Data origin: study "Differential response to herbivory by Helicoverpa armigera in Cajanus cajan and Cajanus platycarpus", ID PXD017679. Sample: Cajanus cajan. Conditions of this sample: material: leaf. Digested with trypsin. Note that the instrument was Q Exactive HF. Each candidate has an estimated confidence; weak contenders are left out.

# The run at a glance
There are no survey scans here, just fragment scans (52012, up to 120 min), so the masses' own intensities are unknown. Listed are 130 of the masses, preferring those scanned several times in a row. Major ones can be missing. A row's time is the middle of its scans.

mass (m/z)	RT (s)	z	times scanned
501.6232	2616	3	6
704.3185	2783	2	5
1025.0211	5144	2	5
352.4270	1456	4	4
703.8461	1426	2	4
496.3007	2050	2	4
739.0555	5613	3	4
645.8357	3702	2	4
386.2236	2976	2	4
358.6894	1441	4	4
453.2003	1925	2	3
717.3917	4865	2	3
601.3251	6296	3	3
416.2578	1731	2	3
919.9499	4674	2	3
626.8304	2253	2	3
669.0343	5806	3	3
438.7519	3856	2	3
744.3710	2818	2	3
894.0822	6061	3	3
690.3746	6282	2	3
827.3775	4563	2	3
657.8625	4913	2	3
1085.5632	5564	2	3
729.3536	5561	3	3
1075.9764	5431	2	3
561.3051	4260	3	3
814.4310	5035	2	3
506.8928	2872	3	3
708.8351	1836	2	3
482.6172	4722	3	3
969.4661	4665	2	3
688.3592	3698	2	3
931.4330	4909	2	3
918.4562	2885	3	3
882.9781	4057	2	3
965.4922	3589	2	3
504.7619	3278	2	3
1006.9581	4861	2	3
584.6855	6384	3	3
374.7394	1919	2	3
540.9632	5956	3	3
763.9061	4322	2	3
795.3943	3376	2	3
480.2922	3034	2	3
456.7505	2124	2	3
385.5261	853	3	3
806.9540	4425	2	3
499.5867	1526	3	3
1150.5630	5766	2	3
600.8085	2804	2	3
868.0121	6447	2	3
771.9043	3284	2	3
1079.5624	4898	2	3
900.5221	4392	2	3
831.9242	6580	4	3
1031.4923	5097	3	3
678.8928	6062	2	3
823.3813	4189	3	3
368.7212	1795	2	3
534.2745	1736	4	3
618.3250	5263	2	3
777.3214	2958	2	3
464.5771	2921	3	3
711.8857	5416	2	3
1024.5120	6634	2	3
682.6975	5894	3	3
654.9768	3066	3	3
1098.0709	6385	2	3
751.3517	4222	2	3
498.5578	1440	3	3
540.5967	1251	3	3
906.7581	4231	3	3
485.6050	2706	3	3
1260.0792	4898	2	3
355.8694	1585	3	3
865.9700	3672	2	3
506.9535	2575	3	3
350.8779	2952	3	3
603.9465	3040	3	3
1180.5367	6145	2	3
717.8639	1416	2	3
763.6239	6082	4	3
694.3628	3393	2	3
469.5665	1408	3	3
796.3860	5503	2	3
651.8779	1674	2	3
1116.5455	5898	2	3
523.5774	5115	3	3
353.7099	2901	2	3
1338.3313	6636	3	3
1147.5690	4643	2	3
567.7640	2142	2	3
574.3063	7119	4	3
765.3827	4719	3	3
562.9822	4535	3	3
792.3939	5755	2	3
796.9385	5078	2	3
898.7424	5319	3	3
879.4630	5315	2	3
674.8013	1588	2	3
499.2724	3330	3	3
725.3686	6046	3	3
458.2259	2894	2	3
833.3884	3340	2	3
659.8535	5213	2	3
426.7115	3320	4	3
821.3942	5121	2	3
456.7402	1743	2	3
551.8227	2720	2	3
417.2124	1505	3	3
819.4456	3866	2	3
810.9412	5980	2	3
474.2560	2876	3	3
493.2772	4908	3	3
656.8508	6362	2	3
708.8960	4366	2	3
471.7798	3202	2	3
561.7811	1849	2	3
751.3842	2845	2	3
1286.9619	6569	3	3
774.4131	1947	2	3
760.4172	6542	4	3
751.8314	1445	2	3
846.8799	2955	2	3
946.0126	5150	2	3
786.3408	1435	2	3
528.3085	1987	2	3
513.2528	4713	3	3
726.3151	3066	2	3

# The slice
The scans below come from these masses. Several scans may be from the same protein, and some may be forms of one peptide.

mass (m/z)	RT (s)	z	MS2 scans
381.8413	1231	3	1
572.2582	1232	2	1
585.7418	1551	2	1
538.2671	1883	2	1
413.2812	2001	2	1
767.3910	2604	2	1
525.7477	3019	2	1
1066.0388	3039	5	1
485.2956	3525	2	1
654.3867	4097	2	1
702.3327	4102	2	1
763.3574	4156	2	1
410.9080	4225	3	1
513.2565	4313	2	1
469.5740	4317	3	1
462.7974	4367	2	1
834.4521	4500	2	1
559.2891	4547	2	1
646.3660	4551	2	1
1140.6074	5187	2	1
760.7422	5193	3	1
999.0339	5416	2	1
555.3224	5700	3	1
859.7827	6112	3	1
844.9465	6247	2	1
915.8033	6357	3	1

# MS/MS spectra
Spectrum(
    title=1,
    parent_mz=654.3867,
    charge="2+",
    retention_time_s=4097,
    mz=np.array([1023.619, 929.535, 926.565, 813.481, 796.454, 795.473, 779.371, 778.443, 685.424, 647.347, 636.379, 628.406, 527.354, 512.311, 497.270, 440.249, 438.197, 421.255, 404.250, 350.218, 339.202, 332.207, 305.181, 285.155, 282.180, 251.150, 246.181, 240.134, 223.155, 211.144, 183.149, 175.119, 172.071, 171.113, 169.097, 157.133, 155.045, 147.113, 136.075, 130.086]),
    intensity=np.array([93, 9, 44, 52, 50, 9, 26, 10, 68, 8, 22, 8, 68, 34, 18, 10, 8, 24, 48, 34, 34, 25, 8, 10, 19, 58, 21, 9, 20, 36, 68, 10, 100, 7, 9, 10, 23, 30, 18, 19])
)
Suggested sequence: GNLPLQGTPAIVK, probability 0.99
Assigned peaks: y1 +K 147.113, y2 +V 246.181, y5 +PAI 527.354, y6 +T 628.406, y7 +G 685.424, y8 +Q 813.481, y9 +L 926.565, y10 +P 1023.619, y10^2 512.311, b2 +GN 172.071, b3 +L 285.155, y1-NH3 130.086, y8-H2O 795.473, y8-NH3 796.454, b2-NH3 155.045, PA internal 169.097, LP-CO internal 183.149, LP internal 211.144, PAI internal 282.180, PLQ internal 339.202, PLQGT internal 497.270

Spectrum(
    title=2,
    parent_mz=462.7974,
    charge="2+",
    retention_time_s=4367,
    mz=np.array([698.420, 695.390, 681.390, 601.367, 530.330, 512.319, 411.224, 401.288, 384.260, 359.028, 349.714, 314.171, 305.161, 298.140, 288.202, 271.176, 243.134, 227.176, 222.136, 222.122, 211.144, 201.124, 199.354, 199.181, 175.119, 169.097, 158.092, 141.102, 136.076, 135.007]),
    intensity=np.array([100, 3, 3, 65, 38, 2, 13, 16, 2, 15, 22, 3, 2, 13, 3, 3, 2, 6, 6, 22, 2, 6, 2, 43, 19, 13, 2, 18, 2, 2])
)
Suggested sequence: LIPAELIR, probability 0.99
Assigned peaks: y1 +R 175.119, y2 +I 288.202, y3 +L 401.288, y4 +E 530.330, y5 +A 601.367, y6 +P 698.420, y6^2 349.714, b2 +LI 227.176, y1-NH3 158.092, y2-NH3 271.176, y3-NH3 384.260, y4-H2O 512.319, y6-NH3 681.390, a2 199.181, PA-CO internal 141.102, PA internal 169.097, IP internal 211.144, EL internal 243.134, PAE internal 298.140, AEL internal 314.171, IPAE internal 411.224

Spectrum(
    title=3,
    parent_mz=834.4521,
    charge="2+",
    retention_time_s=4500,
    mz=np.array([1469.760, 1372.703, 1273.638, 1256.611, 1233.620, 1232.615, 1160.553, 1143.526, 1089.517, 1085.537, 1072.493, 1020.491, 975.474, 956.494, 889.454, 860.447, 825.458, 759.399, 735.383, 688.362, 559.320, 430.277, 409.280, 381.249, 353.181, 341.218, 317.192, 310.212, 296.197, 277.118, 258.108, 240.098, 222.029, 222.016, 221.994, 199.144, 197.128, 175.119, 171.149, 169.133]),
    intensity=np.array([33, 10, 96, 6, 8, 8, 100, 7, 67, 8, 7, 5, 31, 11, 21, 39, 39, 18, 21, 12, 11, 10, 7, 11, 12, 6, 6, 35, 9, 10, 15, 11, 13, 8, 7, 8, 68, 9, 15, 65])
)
Suggested sequence: VVPVLANDTAEELAAR, probability 0.99
Assigned peaks: y1 +R 175.119, y3 +AA 317.192, y4 +L 430.277, y5 +E 559.320, y6 +E 688.362, y7 +A 759.399, y8 +T 860.447, y9 +D 975.474, y10 +N 1089.517, y11 +A 1160.553, y12 +L 1273.638, y13 +V 1372.703, y14 +P 1469.760, y14^2 735.383, b2 +VV 199.144, b3 +P 296.197, y10-NH3 1072.493, y11-NH3 1143.526, y12-NH3 1256.611, a2 171.149, VP-CO internal 169.133, VP internal 197.128, PVL internal 310.212, PVLA internal 381.249, VPVL internal 409.280

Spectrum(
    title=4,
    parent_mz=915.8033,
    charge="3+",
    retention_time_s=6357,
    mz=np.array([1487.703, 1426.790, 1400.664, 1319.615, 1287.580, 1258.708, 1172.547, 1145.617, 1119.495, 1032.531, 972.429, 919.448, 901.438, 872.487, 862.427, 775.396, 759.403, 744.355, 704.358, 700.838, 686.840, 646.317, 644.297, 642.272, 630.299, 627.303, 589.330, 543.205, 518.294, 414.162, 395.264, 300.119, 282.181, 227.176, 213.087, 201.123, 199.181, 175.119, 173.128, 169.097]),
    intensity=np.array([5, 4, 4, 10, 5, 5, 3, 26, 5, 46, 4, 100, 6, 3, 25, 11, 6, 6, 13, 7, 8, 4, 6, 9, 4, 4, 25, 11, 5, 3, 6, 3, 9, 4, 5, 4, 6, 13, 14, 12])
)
Suggested sequence: SLPDSNEVSKDFPAILIGSADATLER, probability 0.99
Assigned peaks: y1 +R 175.119, y4 +TLE 518.294, y5 +A 589.330, y6 +D 704.358, y7 +A 775.396, y8 +S 862.427, y9 +G 919.448, y10 +I 1032.531, y11 +L 1145.617, y12 +I 1258.708, y14 +PA 1426.790, b2 +SL 201.123, b11 1172.547, b12 +F 1319.615, b14 +PA 1487.703, b14^2 744.355, y9-H2O 901.438, a2 173.128, PA internal 169.097, IL-CO internal 199.181, PD internal 213.087, IL internal 227.176, PAI internal 282.181, PDS internal 300.119, PAIL internal 395.264, PDSN internal 414.162, PDSNE internal 543.205, PDSNEV internal 642.272

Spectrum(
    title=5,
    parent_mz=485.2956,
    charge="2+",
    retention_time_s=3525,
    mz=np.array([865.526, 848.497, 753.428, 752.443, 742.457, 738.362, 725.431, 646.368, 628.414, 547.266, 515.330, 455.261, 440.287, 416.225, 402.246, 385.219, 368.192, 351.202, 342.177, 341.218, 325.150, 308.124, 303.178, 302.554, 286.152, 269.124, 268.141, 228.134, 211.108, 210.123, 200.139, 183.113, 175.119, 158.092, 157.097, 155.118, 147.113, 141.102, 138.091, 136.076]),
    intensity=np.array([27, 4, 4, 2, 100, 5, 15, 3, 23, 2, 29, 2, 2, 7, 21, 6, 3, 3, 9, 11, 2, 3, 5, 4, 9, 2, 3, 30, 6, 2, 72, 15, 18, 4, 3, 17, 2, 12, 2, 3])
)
Suggested sequence: NINLIVQR, probability 0.99
Assigned peaks: y1 +R 175.119, y2 +Q 303.178, y3 +V 402.246, y4 +I 515.330, y5 +L 628.414, y6 +N 742.457, b2 +NI 228.134, b3 +N 342.177, b4 +L 455.261, y1-NH3 158.092, y2-NH3 286.152, y3-NH3 385.219, y6-NH3 725.431, b2-H2O 210.123, b2-NH3 211.108, b3-NH3 325.150, a2 200.139, INL internal 341.218, NLIV internal 440.287

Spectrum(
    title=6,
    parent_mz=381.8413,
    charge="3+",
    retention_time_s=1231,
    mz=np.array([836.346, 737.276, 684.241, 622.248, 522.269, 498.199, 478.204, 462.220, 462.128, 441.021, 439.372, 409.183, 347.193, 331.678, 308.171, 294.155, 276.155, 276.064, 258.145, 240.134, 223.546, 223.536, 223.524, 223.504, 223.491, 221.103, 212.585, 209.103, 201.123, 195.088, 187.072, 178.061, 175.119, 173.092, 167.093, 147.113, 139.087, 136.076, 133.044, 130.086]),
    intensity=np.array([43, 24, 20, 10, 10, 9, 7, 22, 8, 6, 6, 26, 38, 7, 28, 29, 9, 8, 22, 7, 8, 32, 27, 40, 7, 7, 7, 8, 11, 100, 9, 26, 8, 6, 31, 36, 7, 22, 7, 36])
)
Suggested sequence: LGHVDC(+57.02)DAEK, probability 0.99
Assigned peaks: y1 +K 147.113, y2 +E 276.155, y3 +A 347.193, y4 +D 462.220, y5 +C(+57.02) 622.248, y6 +D 737.276, y7 +V 836.346, b3 +LGH 308.171, b5 +VD 522.269, y1-NH3 130.086, y2-H2O 258.145, y8-H2O^2 478.204, GHV internal 294.155, GHVD internal 409.183, DC(+57.02)DA internal 462.128, imm C(cam) 133.044

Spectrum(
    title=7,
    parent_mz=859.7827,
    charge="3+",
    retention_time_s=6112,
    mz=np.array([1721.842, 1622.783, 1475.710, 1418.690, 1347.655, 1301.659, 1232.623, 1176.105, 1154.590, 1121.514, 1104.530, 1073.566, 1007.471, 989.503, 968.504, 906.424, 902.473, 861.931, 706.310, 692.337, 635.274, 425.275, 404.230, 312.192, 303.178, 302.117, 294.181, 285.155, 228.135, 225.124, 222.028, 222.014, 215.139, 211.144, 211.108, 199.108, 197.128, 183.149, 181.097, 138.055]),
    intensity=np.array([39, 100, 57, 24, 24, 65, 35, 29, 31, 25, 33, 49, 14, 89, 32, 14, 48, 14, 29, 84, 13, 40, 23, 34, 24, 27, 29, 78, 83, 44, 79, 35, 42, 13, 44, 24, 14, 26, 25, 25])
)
Suggested sequence: VQGFPTILVFGADKDSPIPYEGAR, probability 0.99
Assigned peaks: y3 +GAR 303.178, y6 +PYE 692.337, y8 +PI 902.473, y9 +S 989.503, y10 +D 1104.530, y11 +K 1232.623, y12 +D 1347.655, y13 +A 1418.690, y14 +G 1475.710, y15 +F 1622.783, y16 +V 1721.842, b2 +VQ 228.135, b3 +G 285.155, b20^2 1073.566, b2-NH3 211.108, PT-H2O internal 181.097, PI-CO internal 183.149, TI-H2O internal 197.128, PT internal 199.108, PI internal 211.144, TI internal 215.139, PTI-H2O internal 294.181, PTI internal 312.192, PTIL internal 425.275

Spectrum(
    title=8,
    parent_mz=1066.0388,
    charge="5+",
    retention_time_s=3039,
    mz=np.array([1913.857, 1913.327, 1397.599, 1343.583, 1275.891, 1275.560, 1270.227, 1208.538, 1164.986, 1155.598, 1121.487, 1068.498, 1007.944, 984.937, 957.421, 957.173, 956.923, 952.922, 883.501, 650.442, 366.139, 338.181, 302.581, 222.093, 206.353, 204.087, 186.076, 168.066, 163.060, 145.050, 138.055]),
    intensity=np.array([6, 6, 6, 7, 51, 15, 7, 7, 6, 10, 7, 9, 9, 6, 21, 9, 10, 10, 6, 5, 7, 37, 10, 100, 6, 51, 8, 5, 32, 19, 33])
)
Suggested sequence: not identified

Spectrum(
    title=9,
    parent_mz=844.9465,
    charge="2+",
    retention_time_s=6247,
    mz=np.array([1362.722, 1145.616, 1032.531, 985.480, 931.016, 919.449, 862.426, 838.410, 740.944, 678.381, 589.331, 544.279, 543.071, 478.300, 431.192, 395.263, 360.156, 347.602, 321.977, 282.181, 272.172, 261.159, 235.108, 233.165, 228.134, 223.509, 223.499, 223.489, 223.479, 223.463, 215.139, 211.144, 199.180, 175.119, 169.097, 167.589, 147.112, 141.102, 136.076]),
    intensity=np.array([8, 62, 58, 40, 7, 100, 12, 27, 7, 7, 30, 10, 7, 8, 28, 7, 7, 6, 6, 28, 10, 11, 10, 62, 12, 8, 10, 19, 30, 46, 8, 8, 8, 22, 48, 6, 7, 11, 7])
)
Compared with scan 4, the neutral mass is about 1056.51 Da lighter. The peaks in common include scan 4's y1, y5, y8, y9, y10 and y11. Shifted by that mass: that scan's b14 to 431.192 (b4 here).
Suggested sequence: DFPAILIGSADATLER, probability 0.99
Assigned peaks: y1 +R 175.119, y5 589.331, y8 +SAD 862.426, y9 +G 919.449, y10 +I 1032.531, y11 +L 1145.616, b3 +DFP 360.156, b4 +A 431.192, b5 +I 544.279, a2 235.108, PA-CO internal 141.102, PA internal 169.097, TL internal 215.139, PAI internal 282.181, PAIL internal 395.263

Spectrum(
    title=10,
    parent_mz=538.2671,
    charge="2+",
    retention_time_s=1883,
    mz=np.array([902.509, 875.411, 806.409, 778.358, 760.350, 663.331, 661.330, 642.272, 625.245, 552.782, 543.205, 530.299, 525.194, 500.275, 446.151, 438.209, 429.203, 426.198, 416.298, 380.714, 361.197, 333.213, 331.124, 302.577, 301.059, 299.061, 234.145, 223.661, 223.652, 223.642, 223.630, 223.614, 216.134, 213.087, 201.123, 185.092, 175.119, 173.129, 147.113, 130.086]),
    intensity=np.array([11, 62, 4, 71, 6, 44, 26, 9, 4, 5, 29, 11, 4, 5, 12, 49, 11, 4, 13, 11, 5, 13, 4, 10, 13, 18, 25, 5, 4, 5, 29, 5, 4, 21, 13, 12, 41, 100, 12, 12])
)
Suggested sequence: SLPDSNEVSK, probability 0.99
Assigned peaks: y1 +K 147.113, y2 +S 234.145, y3 +V 333.213, y6 +SNE 663.331, y7 +D 778.358, y8 +P 875.411, y8^2 438.209, b2 +SL 201.123, y1-NH3 130.086, y2-H2O 216.134, y7-H2O 760.350, y8-H2O^2 429.203, a2 173.129, PD-CO internal 185.092, PD internal 213.087, SNE internal 331.124, DSNE internal 446.151, PDSNE internal 543.205, PDSNEV internal 642.272

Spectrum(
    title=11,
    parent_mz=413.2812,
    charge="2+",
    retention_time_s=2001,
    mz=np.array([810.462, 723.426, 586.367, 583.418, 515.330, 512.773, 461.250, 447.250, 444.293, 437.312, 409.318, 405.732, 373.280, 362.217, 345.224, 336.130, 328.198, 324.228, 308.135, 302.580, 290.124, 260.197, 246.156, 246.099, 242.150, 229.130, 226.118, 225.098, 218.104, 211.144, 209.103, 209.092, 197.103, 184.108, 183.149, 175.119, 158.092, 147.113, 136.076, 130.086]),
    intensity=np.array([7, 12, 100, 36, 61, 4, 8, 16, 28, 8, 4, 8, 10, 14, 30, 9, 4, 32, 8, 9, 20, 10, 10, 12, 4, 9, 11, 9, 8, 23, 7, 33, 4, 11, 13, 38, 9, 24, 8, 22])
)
Suggested sequence: NKPILLK, probability 0.80
Assigned peaks: y1 +K 147.113, y2 +L 260.197, y3 +L 373.280, y5 +PI 583.418, y1-NH3 130.086, b2-NH3 226.118

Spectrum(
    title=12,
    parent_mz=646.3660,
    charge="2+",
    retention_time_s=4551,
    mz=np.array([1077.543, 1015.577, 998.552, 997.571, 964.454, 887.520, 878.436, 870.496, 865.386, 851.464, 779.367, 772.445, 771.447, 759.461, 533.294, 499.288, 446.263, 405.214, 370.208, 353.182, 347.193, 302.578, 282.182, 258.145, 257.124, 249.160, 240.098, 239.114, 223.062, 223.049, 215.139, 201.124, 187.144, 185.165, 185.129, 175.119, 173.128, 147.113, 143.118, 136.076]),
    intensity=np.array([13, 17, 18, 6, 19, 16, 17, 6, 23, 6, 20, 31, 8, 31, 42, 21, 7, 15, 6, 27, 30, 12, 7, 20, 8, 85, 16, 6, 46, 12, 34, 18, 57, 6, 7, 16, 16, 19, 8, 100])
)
Suggested sequence: YIQQLLSVAEK, probability 0.99
Assigned peaks: y1 +K 147.113, y3 +AE 347.193, y4 +V 446.263, y5 +S 533.294, y7 +LL 759.461, y8 +Q 887.520, y9 +Q 1015.577, b3 +YIQ 405.214, y2-H2O 258.145, y8-NH3 870.496, y9-H2O 997.571, y9-H2O^2 499.288, a2 249.160, LS-CO internal 173.128, LS internal 201.124, QQ internal 257.124, IQQ internal 370.208, imm Y 136.076

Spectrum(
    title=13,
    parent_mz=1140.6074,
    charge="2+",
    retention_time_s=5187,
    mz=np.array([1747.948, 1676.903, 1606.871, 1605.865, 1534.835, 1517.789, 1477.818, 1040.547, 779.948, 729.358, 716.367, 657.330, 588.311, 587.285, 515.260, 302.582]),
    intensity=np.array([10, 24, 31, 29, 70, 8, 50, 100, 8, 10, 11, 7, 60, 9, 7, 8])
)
Suggested sequence: NTFGLAAAGPLQVPQVQPGTSAR, probability 0.90
Assigned peaks: y6 588.311, y7 +Q 716.367, y10 +PQV 1040.547, y14 1477.818, y15 +G 1534.835, y16 +A 1605.865, y17 +A 1676.903, y18 +A 1747.948, y15-NH3 1517.789, b5-H2O 515.260, b6-NH3 587.285, b7-H2O 657.330, b8-NH3 729.358, y16 M+1 1606.871

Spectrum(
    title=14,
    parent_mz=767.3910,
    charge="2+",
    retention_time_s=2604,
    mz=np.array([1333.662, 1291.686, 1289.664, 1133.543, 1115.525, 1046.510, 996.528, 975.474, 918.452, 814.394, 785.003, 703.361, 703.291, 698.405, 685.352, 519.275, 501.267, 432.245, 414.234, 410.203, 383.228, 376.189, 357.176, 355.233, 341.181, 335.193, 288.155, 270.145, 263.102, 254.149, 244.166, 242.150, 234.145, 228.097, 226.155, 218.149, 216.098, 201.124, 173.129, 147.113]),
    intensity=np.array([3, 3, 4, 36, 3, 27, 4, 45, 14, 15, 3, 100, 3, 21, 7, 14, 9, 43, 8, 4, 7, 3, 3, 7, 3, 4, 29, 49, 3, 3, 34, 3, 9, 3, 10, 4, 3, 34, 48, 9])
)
Suggested sequence: SLSLSAGSQPSSPTSK, probability 0.99
Assigned peaks: y1 +K 147.113, y2 +S 234.145, y3 +T 335.193, y4 +P 432.245, y5 +S 519.275, y9 918.452, y10 +G 975.474, y11 +A 1046.510, y12 +S 1133.543, y14 +SL 1333.662, b2 +SL 201.124, b3 +S 288.155, b8 703.361, y4-H2O 414.234, y5-H2O 501.267, y12-H2O 1115.525, b3-H2O 270.145, b4-H2O 383.228, b8-H2O 685.352, b9-NH3 814.394, a2 173.129, SQ internal 216.098

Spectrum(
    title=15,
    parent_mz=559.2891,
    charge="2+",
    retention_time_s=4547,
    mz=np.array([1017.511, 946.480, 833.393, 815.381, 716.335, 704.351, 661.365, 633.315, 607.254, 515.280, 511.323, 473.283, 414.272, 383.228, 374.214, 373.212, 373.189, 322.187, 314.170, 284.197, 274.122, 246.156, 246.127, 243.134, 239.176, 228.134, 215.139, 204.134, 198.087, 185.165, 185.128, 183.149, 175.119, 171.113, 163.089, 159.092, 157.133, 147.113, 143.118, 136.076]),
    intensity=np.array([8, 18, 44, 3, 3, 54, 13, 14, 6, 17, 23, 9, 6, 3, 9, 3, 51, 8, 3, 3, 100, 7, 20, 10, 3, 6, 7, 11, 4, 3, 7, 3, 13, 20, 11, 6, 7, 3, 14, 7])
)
Suggested sequence: unknown

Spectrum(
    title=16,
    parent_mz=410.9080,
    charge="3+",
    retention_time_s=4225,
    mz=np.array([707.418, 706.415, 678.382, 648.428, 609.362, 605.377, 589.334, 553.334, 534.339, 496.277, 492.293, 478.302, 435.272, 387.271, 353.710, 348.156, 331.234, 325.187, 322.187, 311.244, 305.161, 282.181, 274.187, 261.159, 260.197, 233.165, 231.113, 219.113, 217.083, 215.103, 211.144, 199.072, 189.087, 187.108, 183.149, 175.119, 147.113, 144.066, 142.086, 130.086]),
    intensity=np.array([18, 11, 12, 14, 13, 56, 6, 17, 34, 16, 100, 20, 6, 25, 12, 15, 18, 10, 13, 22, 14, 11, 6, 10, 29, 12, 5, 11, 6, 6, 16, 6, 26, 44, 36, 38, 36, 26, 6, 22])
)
Suggested sequence: DVKPIAEFALK, probability 0.99
Assigned peaks: y1 +K 147.113, y2 +L 260.197, y3 +A 331.234, y4 +F 478.302, y6 +AE 678.382, b2 +DV 215.103, b5 +KPI 553.334, y1-NH3 130.086, y5-H2O 589.334, b3-H2O 325.187, a2 187.108, PIA internal 282.181, AEF internal 348.156

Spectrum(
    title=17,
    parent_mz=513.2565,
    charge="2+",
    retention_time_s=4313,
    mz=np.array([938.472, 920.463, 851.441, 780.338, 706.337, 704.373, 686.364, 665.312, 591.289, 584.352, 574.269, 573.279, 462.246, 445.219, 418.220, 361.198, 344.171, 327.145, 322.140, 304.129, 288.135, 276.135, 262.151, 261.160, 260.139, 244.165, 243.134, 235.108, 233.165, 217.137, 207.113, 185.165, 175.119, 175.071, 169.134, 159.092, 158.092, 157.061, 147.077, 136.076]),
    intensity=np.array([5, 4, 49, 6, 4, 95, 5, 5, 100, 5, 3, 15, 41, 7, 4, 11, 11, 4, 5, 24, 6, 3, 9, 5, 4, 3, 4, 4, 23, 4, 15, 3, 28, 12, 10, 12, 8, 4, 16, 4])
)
Suggested sequence: SSFLETWR, probability 0.99
Assigned peaks: y1 +R 175.119, y2 +W 361.198, y3 +T 462.246, y4 +E 591.289, y5 +L 704.373, y6 +F 851.441, y7 +S 938.472, b2 +SS 175.071, b3 +F 322.140, b6 +LET 665.312, y1-NH3 158.092, y2-NH3 344.171, y3-NH3 445.219, y4-H2O 573.279, y5-H2O 686.364, y7-H2O 920.463, b2-H2O 157.061, b3-H2O 304.129, a2 147.077, SF-CO internal 207.113, FL-CO internal 233.165, SF internal 235.108, LE internal 243.134, TW-CO internal 260.139, FL internal 261.160, TW internal 288.135, imm W 159.092

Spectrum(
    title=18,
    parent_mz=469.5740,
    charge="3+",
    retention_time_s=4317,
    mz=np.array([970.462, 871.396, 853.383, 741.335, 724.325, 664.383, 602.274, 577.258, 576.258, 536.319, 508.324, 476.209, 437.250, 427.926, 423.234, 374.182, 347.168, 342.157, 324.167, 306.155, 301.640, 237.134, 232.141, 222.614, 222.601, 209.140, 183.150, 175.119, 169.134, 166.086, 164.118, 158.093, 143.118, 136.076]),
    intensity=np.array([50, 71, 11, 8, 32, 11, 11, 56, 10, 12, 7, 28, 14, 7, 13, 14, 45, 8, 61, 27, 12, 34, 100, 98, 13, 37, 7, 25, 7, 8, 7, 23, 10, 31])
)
Suggested sequence: ISVHVFFTEDGR, probability 0.99
Assigned peaks: y1 +R 175.119, y2 +G 232.141, y3 +D 347.168, y4 +E 476.209, y5 +T 577.258, y6 +F 724.325, y7 +F 871.396, y8 +V 970.462, b4 437.250, b5 +V 536.319, y1-NH3 158.093, y7-H2O 853.383, a5 508.324, VH-CO internal 209.140, VH internal 237.134, SVH-H2O internal 306.155, SVH internal 324.167, SVHV internal 423.234

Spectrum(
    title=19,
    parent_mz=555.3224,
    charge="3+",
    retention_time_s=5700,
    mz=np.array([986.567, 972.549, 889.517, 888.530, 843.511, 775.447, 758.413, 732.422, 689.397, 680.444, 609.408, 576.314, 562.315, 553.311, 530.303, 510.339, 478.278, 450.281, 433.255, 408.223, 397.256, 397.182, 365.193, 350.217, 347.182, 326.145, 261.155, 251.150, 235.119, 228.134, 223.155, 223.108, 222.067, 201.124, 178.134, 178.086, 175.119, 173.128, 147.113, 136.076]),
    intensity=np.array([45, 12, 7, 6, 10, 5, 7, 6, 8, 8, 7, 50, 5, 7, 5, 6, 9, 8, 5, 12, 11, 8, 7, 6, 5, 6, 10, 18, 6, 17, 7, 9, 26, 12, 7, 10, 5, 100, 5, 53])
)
Suggested sequence: SILNIHPSLLPAFGGK, probability 0.99
Assigned peaks: y1 +K 147.113, y3 +GG 261.155, y4 +F 408.223, y6 +PA 576.314, y7 +L 689.397, y9 +SL 889.517, y10 +P 986.567, y11^2 +H 562.315, y14^2 +LNI 732.422, b2 +SI 201.124, b7 775.447, y11-H2O^2 553.311, b7-NH3 758.413, a2 173.128, IH-CO internal 223.155, LN internal 228.134, HP internal 235.119, IH internal 251.150, NIH internal 365.193, LNIH internal 478.278
Probable co-eluting peptide: YSGAGAAIEYAVLHLK, charge 3, m/z 554.97; its peaks: y3 397.256, y4 510.339, y5 609.408, y6 680.444, y7 843.511, y8 972.549

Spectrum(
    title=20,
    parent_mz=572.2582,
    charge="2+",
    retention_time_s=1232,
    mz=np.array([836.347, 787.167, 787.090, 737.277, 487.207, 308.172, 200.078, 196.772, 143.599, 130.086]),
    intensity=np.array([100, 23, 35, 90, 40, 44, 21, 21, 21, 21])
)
Same neutral mass as scan 6, at another charge and at about the same time. Shared peaks include scan 6's b3, y6 and y7.
Suggested sequence: LGHVDC(+57.02)DAEK, probability 0.90
Assigned peaks: y6 737.277, y7 +V 836.347, y8^2 +H 487.207, b3 +LGH 308.172, y1-NH3 130.086

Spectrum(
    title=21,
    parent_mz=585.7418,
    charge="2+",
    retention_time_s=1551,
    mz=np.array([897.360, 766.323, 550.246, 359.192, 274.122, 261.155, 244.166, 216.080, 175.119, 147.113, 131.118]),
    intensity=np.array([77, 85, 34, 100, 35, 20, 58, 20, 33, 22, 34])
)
Suggested sequence: IC(+57.02)MSESSDGGK, probability 0.99
Assigned peaks: y1 +K 147.113, y3 +GG 261.155, y6 +SSD 550.246, y8 +SE 766.323, y9 +M 897.360, b2 +IC(+57.02) 274.122

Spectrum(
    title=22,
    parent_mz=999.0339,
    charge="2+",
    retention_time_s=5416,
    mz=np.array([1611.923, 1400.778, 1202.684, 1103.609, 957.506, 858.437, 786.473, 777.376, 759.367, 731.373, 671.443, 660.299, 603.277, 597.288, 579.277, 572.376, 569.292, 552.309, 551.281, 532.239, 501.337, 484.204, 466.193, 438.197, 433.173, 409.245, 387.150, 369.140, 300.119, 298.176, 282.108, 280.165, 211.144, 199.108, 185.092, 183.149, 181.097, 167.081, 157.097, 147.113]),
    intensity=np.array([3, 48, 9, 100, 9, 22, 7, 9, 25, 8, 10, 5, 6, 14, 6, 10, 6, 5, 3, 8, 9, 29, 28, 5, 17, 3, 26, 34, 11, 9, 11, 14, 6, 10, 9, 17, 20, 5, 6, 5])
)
Suggested sequence: no peptide assigned

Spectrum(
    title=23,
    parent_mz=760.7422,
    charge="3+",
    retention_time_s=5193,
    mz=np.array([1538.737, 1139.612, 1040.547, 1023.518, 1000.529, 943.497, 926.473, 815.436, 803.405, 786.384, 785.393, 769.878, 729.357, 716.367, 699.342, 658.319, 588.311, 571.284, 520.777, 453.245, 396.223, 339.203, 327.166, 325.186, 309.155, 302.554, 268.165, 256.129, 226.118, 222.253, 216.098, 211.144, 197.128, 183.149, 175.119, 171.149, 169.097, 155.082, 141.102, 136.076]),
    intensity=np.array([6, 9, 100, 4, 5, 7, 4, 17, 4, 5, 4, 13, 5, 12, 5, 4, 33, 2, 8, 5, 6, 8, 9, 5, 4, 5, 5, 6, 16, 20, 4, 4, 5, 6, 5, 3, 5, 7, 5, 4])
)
The same neutral mass as scan 13, at another charge and at about the same time. Shared peaks include scan 13's y6, y7 and y10.
Suggested sequence: NTFGLAAAGPLQVPQVQPGTSAR, probability 0.90
Assigned peaks: y1 +R 175.119, y6 588.311, y7 +Q 716.367, y8 +V 815.436, y9 +Q 943.497, y10 +P 1040.547, y10^2 520.777, y11 +V 1139.612, b2 +NT 216.098, b9 803.405, y6-NH3 571.284, y7-NH3 699.342, y9-NH3 926.473, y10-NH3 1023.518, b7-NH3 658.319, b8-NH3 729.357, b9-H2O 785.393, b9-NH3 786.384, GP internal 155.082, PL-CO internal 183.149, VP internal 197.128, PL internal 211.144, PQ internal 226.118, PGT internal 256.129, GPL internal 268.165, QVP internal 325.186, PLQ internal 339.203, GPLQ internal 396.223, QVPQ internal 453.245

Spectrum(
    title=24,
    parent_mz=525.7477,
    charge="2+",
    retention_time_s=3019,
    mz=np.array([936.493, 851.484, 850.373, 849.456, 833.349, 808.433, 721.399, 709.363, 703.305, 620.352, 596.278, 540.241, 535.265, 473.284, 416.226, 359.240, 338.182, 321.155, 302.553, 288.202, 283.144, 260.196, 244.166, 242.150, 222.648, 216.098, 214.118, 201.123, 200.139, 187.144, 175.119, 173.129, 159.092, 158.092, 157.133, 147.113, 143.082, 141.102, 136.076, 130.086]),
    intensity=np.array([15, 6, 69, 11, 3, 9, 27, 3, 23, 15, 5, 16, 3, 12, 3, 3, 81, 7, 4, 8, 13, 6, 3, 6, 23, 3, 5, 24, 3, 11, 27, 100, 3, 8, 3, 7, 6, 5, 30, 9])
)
Suggested sequence: TVFYSDYR, probability 0.99
Assigned peaks: y1 +R 175.119, y2 +Y 338.182, y4 +SD 540.241, y5 +Y 703.305, y6 +F 850.373, b2 +TV 201.123, y1-NH3 158.092, y2-NH3 321.155, y6-NH3 833.349, a2 173.129, imm Y 136.076

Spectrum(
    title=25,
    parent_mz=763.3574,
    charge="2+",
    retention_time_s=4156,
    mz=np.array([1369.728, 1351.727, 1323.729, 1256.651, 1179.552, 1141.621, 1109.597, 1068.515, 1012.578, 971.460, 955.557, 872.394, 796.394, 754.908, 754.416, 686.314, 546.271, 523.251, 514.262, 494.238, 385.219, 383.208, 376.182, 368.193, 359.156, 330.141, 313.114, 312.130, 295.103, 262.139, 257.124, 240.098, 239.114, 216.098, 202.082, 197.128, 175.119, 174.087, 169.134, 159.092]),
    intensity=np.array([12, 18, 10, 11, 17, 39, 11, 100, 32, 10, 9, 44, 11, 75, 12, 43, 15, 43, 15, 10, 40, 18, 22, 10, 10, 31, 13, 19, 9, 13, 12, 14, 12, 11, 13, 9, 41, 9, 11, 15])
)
Suggested sequence: NSQQPVWYFNDK, probability 0.99
Assigned peaks: y2 +DK 262.139, y3 +N 376.182, y4 +F 523.251, y5 +Y 686.314, y6 +W 872.394, y7 +V 971.460, y8 +P 1068.515, b2 +NS 202.082, b3 +Q 330.141, y3-NH3 359.156, y9-NH3 1179.552, b3-H2O 312.130, b3-NH3 313.114, a2 174.087, PV-CO internal 169.134, PV internal 197.128, SQ internal 216.098, QQ internal 257.124, PVW internal 383.208, PVWY internal 546.271, imm W 159.092
Probable co-eluting peptide: RIDEGPAGISILER, charge 2, m/z 763.42; its peaks: y1 175.119, b3 385.219, b4 514.262, b8 796.394, y9 955.557, y10 1012.578, b11 1109.597, y11 1141.621, y12 1256.651, b13 1351.727, y13 1369.728

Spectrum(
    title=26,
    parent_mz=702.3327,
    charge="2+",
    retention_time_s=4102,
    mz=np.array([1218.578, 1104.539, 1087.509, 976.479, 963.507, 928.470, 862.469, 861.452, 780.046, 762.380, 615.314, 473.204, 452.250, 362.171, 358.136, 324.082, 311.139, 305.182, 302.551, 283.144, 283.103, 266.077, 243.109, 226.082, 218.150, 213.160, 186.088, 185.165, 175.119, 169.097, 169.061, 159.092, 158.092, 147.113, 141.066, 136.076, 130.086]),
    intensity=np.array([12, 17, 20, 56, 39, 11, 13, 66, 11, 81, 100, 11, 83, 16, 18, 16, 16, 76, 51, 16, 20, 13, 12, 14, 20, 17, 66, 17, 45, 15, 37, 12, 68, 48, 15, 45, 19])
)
Suggested sequence: NANQDVFYFSAK, probability 0.99
Assigned peaks: y1 +K 147.113, y2 +A 218.150, y3 +S 305.182, y4 +F 452.250, y5 +Y 615.314, y6 +F 762.380, y7 +V 861.452, y8 +D 976.479, y9 +Q 1104.539, y10 +N 1218.578, b2 +NA 186.088, y1-NH3 130.086, y9-NH3 1087.509, b2-NH3 169.061, b3-NH3 283.103, a2 158.092, NQ internal 243.109, FY-CO internal 283.144, FY internal 311.139, NQD internal 358.136, DVF internal 362.171, imm Y 136.076

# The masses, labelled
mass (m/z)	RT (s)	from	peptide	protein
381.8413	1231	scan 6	LGHVDC(+57.02)DAEK	protein disulfide-isomerase (A0A151U1I5)
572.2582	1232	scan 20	LGHVDC(+57.02)DAEK	protein disulfide-isomerase (A0A151U1I5)
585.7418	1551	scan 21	IC(+57.02)MSESSDGGK	Sialidase domain-containing protein (A0A151S9C2)
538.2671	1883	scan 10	SLPDSNEVSK	AP-1 complex subunit beta-1 (A0A151SCZ4)
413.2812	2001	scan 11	NKPILLK (uncertain)	Sialidase domain-containing protein (A0A151S9C2), if the peptide is right
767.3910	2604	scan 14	SLSLSAGSQPSSPTSK	2-oxoglutarate/malate translocator, chloroplastic (A0A151T7M1)
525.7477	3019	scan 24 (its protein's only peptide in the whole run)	TVFYSDYR	Sigma factor sigB regulation protein rsbQ (A0A151S383) (rests on one peptide)
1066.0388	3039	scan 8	not assigned	-
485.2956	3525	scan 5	NINLIVQR	AP-1 complex subunit beta-1 (A0A151SCZ4)
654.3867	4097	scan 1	GNLPLQGTPAIVK	protein disulfide-isomerase (A0A151U1I5)
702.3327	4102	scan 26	NANQDVFYFSAK	AP-1 complex subunit beta-1 (A0A151SCZ4)
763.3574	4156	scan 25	NSQQPVWYFNDK	AP-1 complex subunit beta-1 (A0A151SCZ4)
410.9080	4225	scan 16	DVKPIAEFALK	protein disulfide-isomerase (A0A151U1I5)
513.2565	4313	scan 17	SSFLETWR	AP-1 complex subunit beta-1 (A0A151SCZ4)
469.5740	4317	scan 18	ISVHVFFTEDGR	AP-1 complex subunit beta-1 (A0A151SCZ4)
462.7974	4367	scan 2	LIPAELIR	phosphoribosylglycinamide formyltransferase 1 (A0A151RA12)
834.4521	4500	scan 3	VVPVLANDTAEELAAR	a variant or close relative of phosphoribosylglycinamide formyltransferase 1 (A0A151RA12)
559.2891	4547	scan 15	not assigned	-
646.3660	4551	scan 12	YIQQLLSVAEK	protein disulfide-isomerase (A0A151U1I5)
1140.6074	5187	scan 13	NTFGLAAAGPLQVPQVQPGTSAR	AP-1 complex subunit beta-1 (A0A151SCZ4)
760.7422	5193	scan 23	NTFGLAAAGPLQVPQVQPGTSAR	AP-1 complex subunit beta-1 (A0A151SCZ4)
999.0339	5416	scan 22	not assigned	-
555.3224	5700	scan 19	SILNIHPSLLPAFGGK	phosphoribosylglycinamide formyltransferase 1 (A0A151RA12)
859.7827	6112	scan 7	VQGFPTILVFGADKDSPIPYEGAR	protein disulfide-isomerase (A0A151U1I5)
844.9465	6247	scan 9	DFPAILIGSADATLER	AP-1 complex subunit beta-1 (A0A151SCZ4)
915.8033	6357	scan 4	SLPDSNEVSKDFPAILIGSADATLER	AP-1 complex subunit beta-1 (A0A151SCZ4)

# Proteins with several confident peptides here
- Scans 1, 6, 7, 12, 16 and 20: 5 peptides of protein disulfide-isomerase (KK1_005758, A0A151U1I5). These scans cover residues 127-137, 217-226, 234-257, 317-327 and 402-414 of its 447 residues.
- Scans 2, 3 and 19: 3 peptides of phosphoribosylglycinamide formyltransferase 1 (KK1_039378, A0A151RA12) or of its close relatives.
- Scans 4, 5, 9, 10, 13, 17, 18, 23, 25 and 26: 9 peptides of AP-1 complex subunit beta-1 (KK1_025384, A0A151SCZ4). These scans cover residues 250-257, 666-688, 714-737, 741-774 and 788-799 of its 844 residues.